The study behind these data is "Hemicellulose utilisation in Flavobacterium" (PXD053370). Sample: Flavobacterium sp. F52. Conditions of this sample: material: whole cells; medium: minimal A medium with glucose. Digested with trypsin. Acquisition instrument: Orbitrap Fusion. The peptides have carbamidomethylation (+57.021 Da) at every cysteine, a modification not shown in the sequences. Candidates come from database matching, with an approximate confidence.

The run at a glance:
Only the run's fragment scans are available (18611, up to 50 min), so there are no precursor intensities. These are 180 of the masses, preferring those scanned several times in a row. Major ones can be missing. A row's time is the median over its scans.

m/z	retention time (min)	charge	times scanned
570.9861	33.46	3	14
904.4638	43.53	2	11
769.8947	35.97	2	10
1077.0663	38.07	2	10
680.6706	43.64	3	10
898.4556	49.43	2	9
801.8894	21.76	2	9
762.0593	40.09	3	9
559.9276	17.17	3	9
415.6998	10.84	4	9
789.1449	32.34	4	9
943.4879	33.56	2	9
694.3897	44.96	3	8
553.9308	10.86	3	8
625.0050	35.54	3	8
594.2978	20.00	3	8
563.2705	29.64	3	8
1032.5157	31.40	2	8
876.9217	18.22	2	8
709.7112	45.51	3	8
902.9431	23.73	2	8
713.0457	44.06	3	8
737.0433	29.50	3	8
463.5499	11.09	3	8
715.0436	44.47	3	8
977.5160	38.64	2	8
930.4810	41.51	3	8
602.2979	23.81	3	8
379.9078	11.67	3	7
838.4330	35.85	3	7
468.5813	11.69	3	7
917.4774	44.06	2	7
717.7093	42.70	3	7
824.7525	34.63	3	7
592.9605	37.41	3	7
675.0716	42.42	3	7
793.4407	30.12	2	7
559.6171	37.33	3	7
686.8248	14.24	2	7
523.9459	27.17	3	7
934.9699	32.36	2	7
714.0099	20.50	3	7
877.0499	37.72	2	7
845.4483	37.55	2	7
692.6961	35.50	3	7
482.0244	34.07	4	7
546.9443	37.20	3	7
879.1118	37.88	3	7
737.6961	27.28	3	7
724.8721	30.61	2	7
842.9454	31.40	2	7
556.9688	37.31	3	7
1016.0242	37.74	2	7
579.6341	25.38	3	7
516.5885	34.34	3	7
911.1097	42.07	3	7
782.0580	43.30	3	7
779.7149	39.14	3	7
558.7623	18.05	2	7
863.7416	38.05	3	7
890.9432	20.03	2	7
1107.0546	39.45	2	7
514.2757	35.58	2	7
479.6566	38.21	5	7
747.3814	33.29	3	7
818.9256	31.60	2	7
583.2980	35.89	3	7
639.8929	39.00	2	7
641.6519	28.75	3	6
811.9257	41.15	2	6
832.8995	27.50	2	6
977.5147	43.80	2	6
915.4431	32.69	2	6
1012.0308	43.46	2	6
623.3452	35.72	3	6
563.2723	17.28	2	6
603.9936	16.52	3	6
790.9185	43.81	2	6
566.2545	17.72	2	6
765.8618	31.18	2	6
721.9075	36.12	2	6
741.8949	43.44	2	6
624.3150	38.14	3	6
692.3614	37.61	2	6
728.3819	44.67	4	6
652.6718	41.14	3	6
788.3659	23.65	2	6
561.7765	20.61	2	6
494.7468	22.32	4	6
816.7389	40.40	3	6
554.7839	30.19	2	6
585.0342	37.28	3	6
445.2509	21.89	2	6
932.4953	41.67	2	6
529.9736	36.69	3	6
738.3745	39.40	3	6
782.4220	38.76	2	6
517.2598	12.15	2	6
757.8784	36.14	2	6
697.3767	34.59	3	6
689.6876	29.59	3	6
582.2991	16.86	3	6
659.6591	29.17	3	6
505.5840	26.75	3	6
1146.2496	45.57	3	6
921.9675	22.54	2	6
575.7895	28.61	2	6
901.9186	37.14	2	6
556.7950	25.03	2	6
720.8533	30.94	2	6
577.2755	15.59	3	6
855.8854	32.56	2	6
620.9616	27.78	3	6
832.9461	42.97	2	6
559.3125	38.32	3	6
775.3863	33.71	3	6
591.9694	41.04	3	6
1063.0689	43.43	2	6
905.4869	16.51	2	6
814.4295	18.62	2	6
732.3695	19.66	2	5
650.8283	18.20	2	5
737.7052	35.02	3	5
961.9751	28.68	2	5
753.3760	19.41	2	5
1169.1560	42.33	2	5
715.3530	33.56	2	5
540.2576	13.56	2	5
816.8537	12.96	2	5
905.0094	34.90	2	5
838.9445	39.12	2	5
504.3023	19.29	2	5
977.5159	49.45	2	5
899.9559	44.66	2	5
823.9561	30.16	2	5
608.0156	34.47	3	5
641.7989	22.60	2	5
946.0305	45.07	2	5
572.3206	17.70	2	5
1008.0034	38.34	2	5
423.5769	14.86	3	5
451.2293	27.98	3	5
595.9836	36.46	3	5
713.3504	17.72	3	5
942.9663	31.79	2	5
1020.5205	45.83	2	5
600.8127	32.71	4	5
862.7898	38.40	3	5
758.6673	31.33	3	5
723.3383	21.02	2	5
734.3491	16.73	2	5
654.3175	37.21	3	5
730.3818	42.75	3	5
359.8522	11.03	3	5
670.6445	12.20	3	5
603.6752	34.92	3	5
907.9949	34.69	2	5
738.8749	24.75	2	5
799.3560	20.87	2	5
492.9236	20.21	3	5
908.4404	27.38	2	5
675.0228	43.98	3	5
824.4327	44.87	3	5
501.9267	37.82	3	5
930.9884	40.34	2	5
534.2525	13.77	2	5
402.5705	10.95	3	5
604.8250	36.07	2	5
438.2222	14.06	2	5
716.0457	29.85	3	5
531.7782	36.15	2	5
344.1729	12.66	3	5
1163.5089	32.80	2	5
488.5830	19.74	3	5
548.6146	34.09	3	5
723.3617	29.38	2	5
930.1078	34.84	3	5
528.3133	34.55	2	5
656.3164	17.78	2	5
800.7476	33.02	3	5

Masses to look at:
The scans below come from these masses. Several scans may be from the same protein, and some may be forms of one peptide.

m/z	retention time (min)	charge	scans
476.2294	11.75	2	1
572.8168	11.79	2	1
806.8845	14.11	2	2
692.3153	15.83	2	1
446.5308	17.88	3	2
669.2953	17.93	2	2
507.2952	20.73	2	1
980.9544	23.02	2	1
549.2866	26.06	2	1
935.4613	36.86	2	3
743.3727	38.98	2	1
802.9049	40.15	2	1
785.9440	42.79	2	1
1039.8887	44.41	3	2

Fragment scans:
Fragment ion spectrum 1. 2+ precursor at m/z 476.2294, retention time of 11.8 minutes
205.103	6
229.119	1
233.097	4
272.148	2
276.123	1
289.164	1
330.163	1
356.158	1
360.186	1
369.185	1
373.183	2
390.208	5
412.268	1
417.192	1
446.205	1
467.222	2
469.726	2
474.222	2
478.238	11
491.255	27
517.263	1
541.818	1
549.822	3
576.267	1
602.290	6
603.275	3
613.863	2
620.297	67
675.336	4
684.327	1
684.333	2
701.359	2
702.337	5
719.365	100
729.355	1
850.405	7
Shortlist:
  TMVETTNR - 99%
Peaks accounted for:
- 229.12: int(VE)
- 233.10: b2
- 289.16: y2
- 330.16: int(VET)
- 360.19: y6++
- 373.18: y3-NH3
- 390.21: y3
- 417.19: y7-NH3++
- 467.22: prec-H2O++
- 491.26: y4
- 602.29: y5-H2O
- 603.28: y5-NH3
- 620.30: y5
- 701.36: y6-H2O
- 702.34: y6-NH3
- 719.37: y6
- 850.41: y7

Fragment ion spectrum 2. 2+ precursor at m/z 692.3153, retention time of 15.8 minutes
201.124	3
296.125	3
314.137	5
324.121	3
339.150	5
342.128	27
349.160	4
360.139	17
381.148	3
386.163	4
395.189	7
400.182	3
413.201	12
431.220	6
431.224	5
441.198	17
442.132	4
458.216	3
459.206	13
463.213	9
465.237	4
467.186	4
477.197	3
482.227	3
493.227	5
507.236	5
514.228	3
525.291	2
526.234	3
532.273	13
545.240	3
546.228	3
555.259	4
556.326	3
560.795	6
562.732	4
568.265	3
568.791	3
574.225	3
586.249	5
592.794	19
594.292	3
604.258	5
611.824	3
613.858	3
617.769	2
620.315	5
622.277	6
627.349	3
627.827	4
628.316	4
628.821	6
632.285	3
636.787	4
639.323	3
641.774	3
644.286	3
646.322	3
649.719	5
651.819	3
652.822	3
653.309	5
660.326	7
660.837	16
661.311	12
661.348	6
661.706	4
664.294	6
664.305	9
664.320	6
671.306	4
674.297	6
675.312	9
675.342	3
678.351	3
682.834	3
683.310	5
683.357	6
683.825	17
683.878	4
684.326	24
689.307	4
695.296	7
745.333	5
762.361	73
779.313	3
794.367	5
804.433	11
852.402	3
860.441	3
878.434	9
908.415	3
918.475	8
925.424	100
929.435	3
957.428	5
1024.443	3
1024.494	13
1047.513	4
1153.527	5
Shortlist:
  ETEVYTENGVDK - 99%
Peaks accounted for:
- 342.13: b3-H2O
- 360.14: b3
- 386.16: int(NGVD)
- 400.18: int(ENGV)
- 441.20: b4-H2O
- 459.21: b4
- 463.21: y8++
- 493.23: int(TEVY)
- 532.27: y5
- 568.27: y10-H2O++
- 604.26: b5-H2O
- 622.28: b5
- 644.29: y6-NH3
- 661.31: y6
- 683.31: prec-H2O++
- 745.33: y7-NH3
- 762.36: y7
- 925.42: y8
- 1024.49: y9
- 1153.53: y10
Another precursor seems to contribute: EAHENLAIAM[+15.9949]NR [z=2] - b4 467.19, y4 507.24, y5 620.32, y7 804.43, b8 878.43, y8 918.48

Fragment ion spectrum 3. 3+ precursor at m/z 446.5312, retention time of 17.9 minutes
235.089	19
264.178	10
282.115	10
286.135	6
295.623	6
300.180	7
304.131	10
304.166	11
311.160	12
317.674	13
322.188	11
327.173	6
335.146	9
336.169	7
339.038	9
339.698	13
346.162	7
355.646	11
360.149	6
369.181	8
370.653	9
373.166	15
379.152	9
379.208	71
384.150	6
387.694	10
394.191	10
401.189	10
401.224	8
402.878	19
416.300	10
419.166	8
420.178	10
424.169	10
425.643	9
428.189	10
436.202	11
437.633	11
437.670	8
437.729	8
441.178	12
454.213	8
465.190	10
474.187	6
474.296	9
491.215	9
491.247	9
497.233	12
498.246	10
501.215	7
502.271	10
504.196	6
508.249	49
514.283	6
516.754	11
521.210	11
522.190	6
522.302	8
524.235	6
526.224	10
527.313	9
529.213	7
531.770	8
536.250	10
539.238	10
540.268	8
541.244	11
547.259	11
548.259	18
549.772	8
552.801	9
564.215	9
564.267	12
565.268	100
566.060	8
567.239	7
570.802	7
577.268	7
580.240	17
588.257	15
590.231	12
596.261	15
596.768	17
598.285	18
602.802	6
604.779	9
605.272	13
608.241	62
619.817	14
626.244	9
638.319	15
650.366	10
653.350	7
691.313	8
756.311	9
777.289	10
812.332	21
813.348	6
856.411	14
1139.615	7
Shortlist:
  ETNHGSFGEGFR - 99%
Peaks accounted for:
- 322.19: y2
- 379.21: y3
- 491.22: y4-NH3
- 497.23: y9++
- 508.25: y4
- 521.21: b5-H2O
- 522.19: b5-NH3
- 547.26: y5-H2O
- 565.27: y5
- 596.26: y11-NH3++
- 596.77: y11-NH3++ M+1
- 604.78: y11++
- 608.24: b6-H2O
- 626.24: b6
- 812.33: b8-H2O
- 856.41: y8

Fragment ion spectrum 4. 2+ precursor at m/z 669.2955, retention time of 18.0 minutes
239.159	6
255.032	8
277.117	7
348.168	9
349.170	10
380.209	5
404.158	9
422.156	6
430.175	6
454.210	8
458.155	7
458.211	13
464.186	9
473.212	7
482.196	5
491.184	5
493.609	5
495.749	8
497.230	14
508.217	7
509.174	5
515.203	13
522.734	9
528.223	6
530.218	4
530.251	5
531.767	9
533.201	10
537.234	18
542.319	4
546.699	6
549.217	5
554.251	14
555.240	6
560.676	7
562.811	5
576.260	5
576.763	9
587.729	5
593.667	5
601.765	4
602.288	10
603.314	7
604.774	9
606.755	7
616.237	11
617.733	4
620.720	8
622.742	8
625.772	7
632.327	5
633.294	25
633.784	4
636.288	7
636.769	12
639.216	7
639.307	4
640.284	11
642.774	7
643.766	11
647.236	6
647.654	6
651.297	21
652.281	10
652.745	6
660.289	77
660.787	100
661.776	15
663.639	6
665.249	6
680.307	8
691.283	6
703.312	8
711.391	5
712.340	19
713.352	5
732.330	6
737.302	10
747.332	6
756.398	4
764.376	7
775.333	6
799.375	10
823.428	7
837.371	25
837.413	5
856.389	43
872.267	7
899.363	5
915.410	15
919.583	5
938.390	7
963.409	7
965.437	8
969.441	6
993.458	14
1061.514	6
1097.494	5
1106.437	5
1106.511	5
Shortlist:
  ETNHGSFGEGFR - 99%
Peaks accounted for:
- 464.19: b4-H2O
- 482.20: b4
- 497.23: y9++
- 554.25: y10++
- 604.77: y11++
- 660.29: prec-H2O++
- 660.79: prec-NH3++
- 712.34: y6
- 799.38: y7
- 856.39: y8
- 993.46: y9

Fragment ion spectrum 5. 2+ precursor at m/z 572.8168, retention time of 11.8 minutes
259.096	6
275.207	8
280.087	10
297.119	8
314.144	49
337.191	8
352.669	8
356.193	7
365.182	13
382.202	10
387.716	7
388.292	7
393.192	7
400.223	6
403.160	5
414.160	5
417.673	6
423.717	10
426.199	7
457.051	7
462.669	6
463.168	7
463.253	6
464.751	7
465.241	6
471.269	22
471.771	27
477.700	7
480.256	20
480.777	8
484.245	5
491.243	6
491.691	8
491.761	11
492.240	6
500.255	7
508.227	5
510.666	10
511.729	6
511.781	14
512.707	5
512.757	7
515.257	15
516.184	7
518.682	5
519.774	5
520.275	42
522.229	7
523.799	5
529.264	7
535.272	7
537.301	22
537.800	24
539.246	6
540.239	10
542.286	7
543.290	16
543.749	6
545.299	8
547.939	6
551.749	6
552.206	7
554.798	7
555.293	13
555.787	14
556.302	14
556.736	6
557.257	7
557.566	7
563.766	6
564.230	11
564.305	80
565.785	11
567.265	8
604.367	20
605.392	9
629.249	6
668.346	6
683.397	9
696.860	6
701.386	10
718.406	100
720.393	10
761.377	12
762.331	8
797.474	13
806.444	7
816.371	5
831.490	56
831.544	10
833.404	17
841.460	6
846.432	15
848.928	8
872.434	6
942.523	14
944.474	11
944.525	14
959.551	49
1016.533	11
Shortlist:
  ANQINSEIKK - 99%
Peaks accounted for:
- 275.21: y2
- 297.12: b3-NH3
- 314.14: b3
- 356.19: int(NQI)
- 388.29: y3
- 471.27: y8-H2O++
- 471.77: y8-NH3++
- 537.30: y9++
- 537.80: y9++ M+1
- 564.31: prec-NH3++
- 604.37: y5
- 701.39: y6-NH3
- 718.41: y6
- 831.49: y7
- 942.52: y8-NH3
- 959.55: y8

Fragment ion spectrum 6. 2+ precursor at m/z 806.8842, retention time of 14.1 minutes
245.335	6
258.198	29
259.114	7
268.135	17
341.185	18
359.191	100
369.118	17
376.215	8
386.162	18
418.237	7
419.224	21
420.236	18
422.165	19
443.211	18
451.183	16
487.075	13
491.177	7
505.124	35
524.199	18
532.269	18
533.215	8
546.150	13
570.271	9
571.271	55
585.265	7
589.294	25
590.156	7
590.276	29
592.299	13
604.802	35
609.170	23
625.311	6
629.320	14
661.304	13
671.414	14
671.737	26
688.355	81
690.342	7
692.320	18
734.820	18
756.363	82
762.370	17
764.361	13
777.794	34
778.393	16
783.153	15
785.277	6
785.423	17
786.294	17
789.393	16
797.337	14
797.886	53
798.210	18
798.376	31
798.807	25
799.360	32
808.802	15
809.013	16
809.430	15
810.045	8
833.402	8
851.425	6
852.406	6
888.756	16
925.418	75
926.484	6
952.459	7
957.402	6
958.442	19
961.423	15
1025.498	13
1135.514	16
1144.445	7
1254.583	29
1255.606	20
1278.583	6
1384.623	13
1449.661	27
Against scan 2, this peptide measures about 229.14 Da heavier. The peaks in common include that scan's y5, y6, y7 and y8. Shifted by that mass: that scan's b4 to 688.36 (b6 here), b5 to 851.43 (b7 here).
Shortlist:
  TKETEVYTENGVDK - 99%
Peaks accounted for:
- 341.19: b3-H2O
- 359.19: b3
- 418.24: y4
- 443.21: b4-NH3
- 532.27: y5
- 571.27: b5-H2O
- 589.29: b5
- 661.30: y6
- 688.36: b6
- 692.32: y12++
- 756.36: y13++
- 762.37: y7
- 797.89: prec-H2O++
- 798.38: prec-NH3++
- 833.40: b7-H2O
- 851.43: b7
- 925.42: y8
- 952.46: b8
- 1135.51: y10-H2O
- 1254.58: y11
- 1449.66: b13-NH3

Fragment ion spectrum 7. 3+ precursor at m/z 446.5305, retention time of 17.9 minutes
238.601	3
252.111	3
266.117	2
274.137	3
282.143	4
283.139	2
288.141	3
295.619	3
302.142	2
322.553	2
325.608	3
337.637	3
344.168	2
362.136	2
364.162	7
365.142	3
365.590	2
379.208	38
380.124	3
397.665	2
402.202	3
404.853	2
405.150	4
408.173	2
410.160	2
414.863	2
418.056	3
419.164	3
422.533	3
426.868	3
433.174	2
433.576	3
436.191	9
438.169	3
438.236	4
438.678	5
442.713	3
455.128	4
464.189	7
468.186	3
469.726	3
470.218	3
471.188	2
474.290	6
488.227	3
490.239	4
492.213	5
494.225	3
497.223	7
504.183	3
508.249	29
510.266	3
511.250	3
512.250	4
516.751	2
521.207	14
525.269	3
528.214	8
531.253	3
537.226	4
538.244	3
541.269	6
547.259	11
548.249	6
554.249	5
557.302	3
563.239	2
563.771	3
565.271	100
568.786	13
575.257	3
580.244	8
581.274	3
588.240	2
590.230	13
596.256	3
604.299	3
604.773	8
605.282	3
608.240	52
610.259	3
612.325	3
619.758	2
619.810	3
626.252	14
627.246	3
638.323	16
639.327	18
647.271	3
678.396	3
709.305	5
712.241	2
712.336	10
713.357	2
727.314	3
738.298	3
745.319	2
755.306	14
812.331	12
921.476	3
The same precursor as scan 3 and at about the same time. Shared peaks include scan 3's b6, y3, y4, y5 and y11++.
Shortlist:
  ETNHGSFGEGFR - 99%
Peaks accounted for:
- 283.14: y5++
- 379.21: y3
- 464.19: b4-H2O
- 471.19: b9-H2O++
- 488.23: y9-H2O++
- 490.24: y4-H2O
- 508.25: y4
- 521.21: b5-H2O
- 547.26: y5-H2O
- 548.25: y5-NH3
- 554.25: y10++
- 565.27: y5
- 596.26: y11-NH3++
- 604.77: y11++
- 608.24: b6-H2O
- 626.25: b6
- 712.34: y6
- 755.31: b7-H2O
- 812.33: b8-H2O

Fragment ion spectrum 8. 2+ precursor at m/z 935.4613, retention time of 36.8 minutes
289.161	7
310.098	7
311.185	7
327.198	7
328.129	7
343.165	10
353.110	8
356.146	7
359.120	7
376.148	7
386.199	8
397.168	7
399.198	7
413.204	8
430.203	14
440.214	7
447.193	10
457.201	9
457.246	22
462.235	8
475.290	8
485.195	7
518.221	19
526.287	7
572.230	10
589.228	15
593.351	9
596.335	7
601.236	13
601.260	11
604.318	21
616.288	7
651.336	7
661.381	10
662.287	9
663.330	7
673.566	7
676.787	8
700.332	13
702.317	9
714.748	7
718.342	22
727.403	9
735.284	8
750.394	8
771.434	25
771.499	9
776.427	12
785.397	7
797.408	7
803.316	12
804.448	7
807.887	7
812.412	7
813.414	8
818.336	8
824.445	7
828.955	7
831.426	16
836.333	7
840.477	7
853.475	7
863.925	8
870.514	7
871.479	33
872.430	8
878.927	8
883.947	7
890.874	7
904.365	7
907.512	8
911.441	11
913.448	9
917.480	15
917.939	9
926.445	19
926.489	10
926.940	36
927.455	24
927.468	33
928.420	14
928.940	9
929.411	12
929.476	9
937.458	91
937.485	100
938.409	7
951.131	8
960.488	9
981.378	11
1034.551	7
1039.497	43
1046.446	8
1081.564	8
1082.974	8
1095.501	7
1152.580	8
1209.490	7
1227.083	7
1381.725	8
Shortlist:
  LM[+15.9949]DAATVLGACGTAYALR - 90%
Peaks accounted for:
- 376.15: b3
- 447.19: b4
- 518.22: b5
- 593.35: y5
- 601.26: b6-H2O
- 700.33: b7-H2O
- 718.34: b7
- 813.41: b8-H2O
- 824.45: b9-CH4SO
- 831.43: b8
- 878.93: y17++
- 911.44: y8
- 926.45: prec-H2O++
- 926.94: prec-NH3++
- 1039.50: y10
- 1152.58: y11

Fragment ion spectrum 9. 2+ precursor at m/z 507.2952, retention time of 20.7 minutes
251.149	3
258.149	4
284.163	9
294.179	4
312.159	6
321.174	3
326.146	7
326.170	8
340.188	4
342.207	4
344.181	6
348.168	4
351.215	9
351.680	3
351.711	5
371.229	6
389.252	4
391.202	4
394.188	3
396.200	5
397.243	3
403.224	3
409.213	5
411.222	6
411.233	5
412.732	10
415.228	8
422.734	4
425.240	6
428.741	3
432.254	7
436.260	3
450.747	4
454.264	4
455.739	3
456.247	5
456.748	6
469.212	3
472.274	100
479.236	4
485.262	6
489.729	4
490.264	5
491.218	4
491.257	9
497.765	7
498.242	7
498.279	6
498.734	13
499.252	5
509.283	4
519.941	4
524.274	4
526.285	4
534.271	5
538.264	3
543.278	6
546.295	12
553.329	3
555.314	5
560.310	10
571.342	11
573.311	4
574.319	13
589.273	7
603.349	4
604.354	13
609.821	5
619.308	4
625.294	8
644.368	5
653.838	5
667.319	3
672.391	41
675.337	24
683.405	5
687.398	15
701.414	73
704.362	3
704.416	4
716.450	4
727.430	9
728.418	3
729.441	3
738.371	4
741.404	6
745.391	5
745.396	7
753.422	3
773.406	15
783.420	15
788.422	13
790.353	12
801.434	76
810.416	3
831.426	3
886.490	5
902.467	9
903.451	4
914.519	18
Shortlist:
  VLETVPVEK - 50%
  VIETVPVEK - 50%
Mass alone cannot separate the I and L versions.
Peaks accounted for (first sequence):
- 326.17: int(PVE)
- 344.18: int(LET)
- 397.24: int(TVPV)
- 425.24: b4-H2O
- 454.26: y4-H2O
- 472.27: y4
- 553.33: y5-H2O
- 571.34: y5
- 672.39: y6
- 783.42: y7-H2O
- 801.43: y7
- 914.52: y8

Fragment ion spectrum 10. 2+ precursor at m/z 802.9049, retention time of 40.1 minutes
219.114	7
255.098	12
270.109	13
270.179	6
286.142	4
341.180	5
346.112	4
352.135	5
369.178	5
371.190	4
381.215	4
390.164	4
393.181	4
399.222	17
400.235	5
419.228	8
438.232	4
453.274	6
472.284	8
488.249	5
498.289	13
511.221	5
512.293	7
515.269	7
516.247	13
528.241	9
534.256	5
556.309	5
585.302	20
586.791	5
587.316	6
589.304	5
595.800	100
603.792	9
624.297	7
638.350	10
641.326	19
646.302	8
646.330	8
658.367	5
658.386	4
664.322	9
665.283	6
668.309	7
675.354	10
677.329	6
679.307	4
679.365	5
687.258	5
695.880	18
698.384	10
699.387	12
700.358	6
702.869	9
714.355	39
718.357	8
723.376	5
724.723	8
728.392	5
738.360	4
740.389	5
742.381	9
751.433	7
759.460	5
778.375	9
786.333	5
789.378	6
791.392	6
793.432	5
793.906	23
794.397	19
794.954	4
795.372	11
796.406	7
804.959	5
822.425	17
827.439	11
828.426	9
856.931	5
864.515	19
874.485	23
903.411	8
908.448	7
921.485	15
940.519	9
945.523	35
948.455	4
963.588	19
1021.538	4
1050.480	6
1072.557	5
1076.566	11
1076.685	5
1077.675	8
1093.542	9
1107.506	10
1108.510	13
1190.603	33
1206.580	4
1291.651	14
Shortlist:
  LGVEVGFNYFSSASK - 90%
Peaks accounted for:
- 270.18: b3
- 381.22: b4-H2O
- 399.22: b4
- 498.29: b5
- 603.79: y11++
- 668.31: y12++
- 789.38: y7
- 793.91: prec-H2O++
- 794.40: prec-NH3++
- 903.41: y8
- 1050.48: y9
- 1107.51: y10
- 1108.51: y10 M+1
- 1206.58: y11
Another precursor seems to contribute: VDGQQIVIITQYVK [z=2] - b5 528.24, y5 638.35, b6 641.33, b7 740.39, y6 751.43, y7 864.52, y8 963.59

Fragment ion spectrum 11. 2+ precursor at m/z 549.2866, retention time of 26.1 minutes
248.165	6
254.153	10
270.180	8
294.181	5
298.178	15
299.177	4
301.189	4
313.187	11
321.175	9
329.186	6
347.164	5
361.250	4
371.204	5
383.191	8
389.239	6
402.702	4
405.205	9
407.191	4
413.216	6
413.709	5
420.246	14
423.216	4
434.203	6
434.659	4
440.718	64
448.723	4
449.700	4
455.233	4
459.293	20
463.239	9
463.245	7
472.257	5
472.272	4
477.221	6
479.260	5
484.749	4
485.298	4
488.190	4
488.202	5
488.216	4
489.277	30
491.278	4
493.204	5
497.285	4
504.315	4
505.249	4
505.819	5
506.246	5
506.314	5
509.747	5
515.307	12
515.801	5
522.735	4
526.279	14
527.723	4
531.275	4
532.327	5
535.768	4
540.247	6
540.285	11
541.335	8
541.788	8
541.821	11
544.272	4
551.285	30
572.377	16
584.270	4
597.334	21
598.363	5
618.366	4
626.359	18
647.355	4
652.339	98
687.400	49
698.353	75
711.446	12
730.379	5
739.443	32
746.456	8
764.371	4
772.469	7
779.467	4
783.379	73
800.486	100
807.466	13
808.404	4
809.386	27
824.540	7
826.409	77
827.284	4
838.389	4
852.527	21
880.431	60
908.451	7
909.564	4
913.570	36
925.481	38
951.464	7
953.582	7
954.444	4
Shortlist:
  ATVQFMVSSK - 99%
Peaks accounted for:
- 254.15: b3-H2O
- 321.18: y3
- 383.19: b4-NH3
- 413.71: y7++
- 420.25: y4
- 463.25: y8++
- 505.25: y9-NH3++
- 506.25: int(VQFM)
- 540.29: prec-H2O++
- 551.29: y5
- 698.35: y6
- 808.40: y7-H2O
- 809.39: y7-NH3
- 826.41: y7
- 908.45: y8-NH3
- 925.48: y8
- 951.46: b9
Another precursor seems to contribute: FAPMYTVNR [z=2] - y4 489.28, y5 652.34, y6 783.38, y7 880.43

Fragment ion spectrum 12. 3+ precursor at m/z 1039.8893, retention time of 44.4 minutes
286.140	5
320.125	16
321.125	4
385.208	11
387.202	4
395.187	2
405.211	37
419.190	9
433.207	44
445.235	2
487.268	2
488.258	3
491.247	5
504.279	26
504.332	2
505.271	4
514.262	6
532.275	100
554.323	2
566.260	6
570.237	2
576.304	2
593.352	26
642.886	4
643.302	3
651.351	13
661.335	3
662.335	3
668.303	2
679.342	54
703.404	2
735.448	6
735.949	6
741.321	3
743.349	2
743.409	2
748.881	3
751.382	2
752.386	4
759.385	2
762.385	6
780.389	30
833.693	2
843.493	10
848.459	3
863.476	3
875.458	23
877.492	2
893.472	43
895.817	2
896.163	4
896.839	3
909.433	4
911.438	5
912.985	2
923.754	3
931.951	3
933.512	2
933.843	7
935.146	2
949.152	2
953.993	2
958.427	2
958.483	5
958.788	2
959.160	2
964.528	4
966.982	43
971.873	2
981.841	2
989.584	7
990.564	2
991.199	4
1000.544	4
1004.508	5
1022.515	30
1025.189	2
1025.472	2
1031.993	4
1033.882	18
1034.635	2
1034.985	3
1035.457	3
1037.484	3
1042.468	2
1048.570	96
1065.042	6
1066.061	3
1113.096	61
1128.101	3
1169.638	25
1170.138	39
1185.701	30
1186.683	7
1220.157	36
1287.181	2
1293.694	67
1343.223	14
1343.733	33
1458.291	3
Shortlist:
  FGDIVFTIEPADEVDGKVPVGLQFINAVK - 90%
Peaks accounted for:
- 286.14: int(GDI)
- 320.13: b3
- 385.21: int(GDIV)
- 405.21: a4
- 433.21: b4
- 491.25: int(FTIE)
- 504.28: a5
- 514.26: b5-H2O
- 532.28: b5
- 593.35: y11++
- 642.89: y12++
- 651.35: a6
- 661.34: b6-H2O
- 679.34: b6
- 735.45: y14++
- 735.95: y14++ M+1
- 762.39: b7-H2O
- 780.39: b7
- 875.46: b8-H2O
- 893.47: b8
- 933.51: y26+++
- 964.53: y18++
- 966.98: b18++
- 989.58: y9
- 1004.51: b9-H2O
- 1022.52: b9
- 1033.88: prec-H2O+++
- 1048.57: y20++
- 1065.04: b20++
- 1113.10: y21++
- 1169.64: y22++
- 1170.14: y22++ M+1
- 1185.70: y11
- 1220.16: y23++
- 1293.69: y24++
- 1343.22: y25++
- 1343.73: y25++ M+1

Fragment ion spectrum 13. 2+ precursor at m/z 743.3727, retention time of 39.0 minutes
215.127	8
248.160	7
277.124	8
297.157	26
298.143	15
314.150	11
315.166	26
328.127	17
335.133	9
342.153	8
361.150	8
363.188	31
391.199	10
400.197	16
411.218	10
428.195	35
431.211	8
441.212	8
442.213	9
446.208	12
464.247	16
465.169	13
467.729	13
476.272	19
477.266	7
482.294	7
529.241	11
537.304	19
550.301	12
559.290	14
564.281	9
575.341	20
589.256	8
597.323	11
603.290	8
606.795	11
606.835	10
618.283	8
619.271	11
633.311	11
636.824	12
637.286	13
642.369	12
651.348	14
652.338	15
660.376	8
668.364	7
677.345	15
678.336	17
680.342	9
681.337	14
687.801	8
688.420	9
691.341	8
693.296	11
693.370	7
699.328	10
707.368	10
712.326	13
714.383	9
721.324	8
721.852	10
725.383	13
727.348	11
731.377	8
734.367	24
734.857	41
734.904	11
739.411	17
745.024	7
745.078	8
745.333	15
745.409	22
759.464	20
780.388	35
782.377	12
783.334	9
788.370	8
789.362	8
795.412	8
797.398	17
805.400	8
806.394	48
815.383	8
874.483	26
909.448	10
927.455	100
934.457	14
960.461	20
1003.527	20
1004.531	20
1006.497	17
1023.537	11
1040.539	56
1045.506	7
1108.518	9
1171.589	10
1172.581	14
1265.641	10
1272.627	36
Shortlist:
  NVTMLFENNIYK - 99%
Peaks accounted for:
- 297.16: b3-H2O
- 298.14: b3-NH3
- 315.17: b3
- 391.20: int(NIY)
- 428.20: b4-H2O
- 446.21: b4
- 537.30: y4
- 559.29: b5
- 636.82: y10++
- 651.35: y5
- 677.35: y11-H2O++
- 734.37: prec-H2O++
- 734.86: prec-NH3++
- 780.39: y6
- 909.45: y7-H2O
- 927.46: y7
- 1040.54: y8
- 1171.59: y9
- 1272.63: y10
Another precursor seems to contribute: GYNFEDAIVISEK [z=2] - b3 335.13, y3 363.19, y4 476.27, y5 575.34, y6 688.42, y7 759.46, y8 874.48, y9 1003.53

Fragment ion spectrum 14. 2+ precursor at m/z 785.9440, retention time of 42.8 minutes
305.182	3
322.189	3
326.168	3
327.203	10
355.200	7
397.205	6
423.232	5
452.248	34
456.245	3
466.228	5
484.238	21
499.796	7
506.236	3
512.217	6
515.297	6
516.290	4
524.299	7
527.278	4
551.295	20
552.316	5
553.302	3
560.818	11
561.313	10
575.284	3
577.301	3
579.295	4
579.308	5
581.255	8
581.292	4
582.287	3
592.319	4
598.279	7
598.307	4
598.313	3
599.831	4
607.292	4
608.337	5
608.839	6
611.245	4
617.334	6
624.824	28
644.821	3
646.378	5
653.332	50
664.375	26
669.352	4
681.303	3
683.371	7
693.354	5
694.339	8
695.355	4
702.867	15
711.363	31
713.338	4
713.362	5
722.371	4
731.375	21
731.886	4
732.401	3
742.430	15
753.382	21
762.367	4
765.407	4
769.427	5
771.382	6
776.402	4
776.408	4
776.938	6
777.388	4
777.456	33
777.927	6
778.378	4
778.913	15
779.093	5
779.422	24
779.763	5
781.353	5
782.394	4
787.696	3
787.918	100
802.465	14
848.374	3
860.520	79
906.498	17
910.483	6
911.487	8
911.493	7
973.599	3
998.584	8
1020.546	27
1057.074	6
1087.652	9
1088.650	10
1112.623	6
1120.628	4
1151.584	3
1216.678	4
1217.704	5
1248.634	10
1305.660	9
Shortlist:
  SPGLENLPVIVFTGK - 99%
Peaks accounted for:
- 305.18: y3
- 327.20: a4
- 355.20: b4
- 397.21: int(PGLE)
- 452.25: y4
- 456.25: a5
- 466.23: b5-H2O
- 484.24: b5
- 581.26: b6-NH3
- 598.28: b6
- 608.84: y11++
- 683.37: a7
- 693.35: b7-H2O
- 694.34: b7-NH3
- 711.36: b7
- 742.43: y14++
- 776.94: prec-H2O++
- 860.52: y8
- 973.60: y9
- 1087.65: y10
- 1088.65: y10 M+1
- 1216.68: y11

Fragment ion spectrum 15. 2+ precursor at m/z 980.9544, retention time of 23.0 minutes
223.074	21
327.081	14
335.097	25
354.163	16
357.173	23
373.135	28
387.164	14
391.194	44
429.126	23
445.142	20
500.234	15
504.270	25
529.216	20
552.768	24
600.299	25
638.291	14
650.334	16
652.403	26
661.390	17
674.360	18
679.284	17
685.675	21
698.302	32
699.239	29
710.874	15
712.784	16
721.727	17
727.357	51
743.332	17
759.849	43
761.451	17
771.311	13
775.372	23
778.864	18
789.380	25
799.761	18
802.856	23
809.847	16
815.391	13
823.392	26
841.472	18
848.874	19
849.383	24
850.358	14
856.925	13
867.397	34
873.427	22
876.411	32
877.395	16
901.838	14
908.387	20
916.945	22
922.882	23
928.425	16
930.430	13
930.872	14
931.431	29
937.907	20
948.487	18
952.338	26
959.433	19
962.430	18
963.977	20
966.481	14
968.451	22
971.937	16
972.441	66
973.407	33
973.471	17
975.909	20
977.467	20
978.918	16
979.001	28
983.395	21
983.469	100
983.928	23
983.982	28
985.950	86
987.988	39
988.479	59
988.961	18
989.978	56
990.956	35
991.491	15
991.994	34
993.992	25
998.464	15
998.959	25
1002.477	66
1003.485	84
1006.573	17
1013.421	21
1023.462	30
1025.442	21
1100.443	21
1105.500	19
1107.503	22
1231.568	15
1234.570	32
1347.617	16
Shortlist:
  VQQEELEQTNEELSER - 99%
Peaks accounted for:
- 391.19: y3
- 504.27: y4
- 727.36: b6
- 867.40: y14++
- 876.41: y7
- 931.43: y15++
- 959.43: y8-H2O
- 971.94: prec-H2O++
- 972.44: prec-NH3++
- 977.47: y8
- 1105.50: y9
- 1234.57: y10
- 1347.62: y11

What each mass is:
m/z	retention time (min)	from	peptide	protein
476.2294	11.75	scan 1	TMVETTNR	Outer membrane protein beta-barrel domain-containing protein (A0ABY0L8D0)
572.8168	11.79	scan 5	ANQINSEIKK	RNA polymerase Rpb6 (A0A1G5GU61)
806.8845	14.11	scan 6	TKETEVYTENGVDK	Outer membrane protein beta-barrel domain-containing protein (A0ABY0L8D0)
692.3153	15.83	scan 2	ETEVYTENGVDK	Outer membrane protein beta-barrel domain-containing protein (A0ABY0L8D0)
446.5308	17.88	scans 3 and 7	ETNHGSFGEGFR	Outer membrane protein beta-barrel domain-containing protein (A0ABY0L8D0)
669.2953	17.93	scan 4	ETNHGSFGEGFR	Outer membrane protein beta-barrel domain-containing protein (A0ABY0L8D0)
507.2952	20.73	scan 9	VLETVPVEK (I or L uncertain)	Uncharacterized protein (A0AAC9CYS2)
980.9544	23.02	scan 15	VQQEELEQTNEELSER	histidine kinase (A0AAC9D404)
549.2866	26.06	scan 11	ATVQFMVSSK	Uncharacterized protein (A0AAC9CYS2)
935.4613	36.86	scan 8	LM[+15.9949]DAATVLGACGTAYALR	proC
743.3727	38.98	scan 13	NVTMLFENNIYK	-
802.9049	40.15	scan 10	LGVEVGFNYFSSASK	Outer membrane protein beta-barrel domain-containing protein (A0ABY0L8D0)
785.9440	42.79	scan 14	SPGLENLPVIVFTGK	histidine kinase (A0AAC9D404)
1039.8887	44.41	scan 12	FGDIVFTIEPADEVDGKVPVGLQFINAVK	-

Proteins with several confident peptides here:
- Scans 1, 2, 3, 4, 6, 7 and 10: 5 peptides of Outer membrane protein beta-barrel domain-containing protein (SAMN02927916_0623, A0ABY0L8D0, Flavobacterium anhuiense). These scans cover residues 71-82, 95-117 and 231-244 of its 310 residues.
- Scans 9 and 11: 2 peptides of Uncharacterized protein (BB050_00036, A0AAC9CYS2, Flavobacterium anhuiense). These scans cover residues 36-44 and 129-138 of its 162 residues.
- Scans 14 and 15: 2 peptides of histidine kinase (barA_2, A0AAC9D404, Flavobacterium anhuiense). These scans cover residues 479-494 and 987-1001 of its 1187 residues.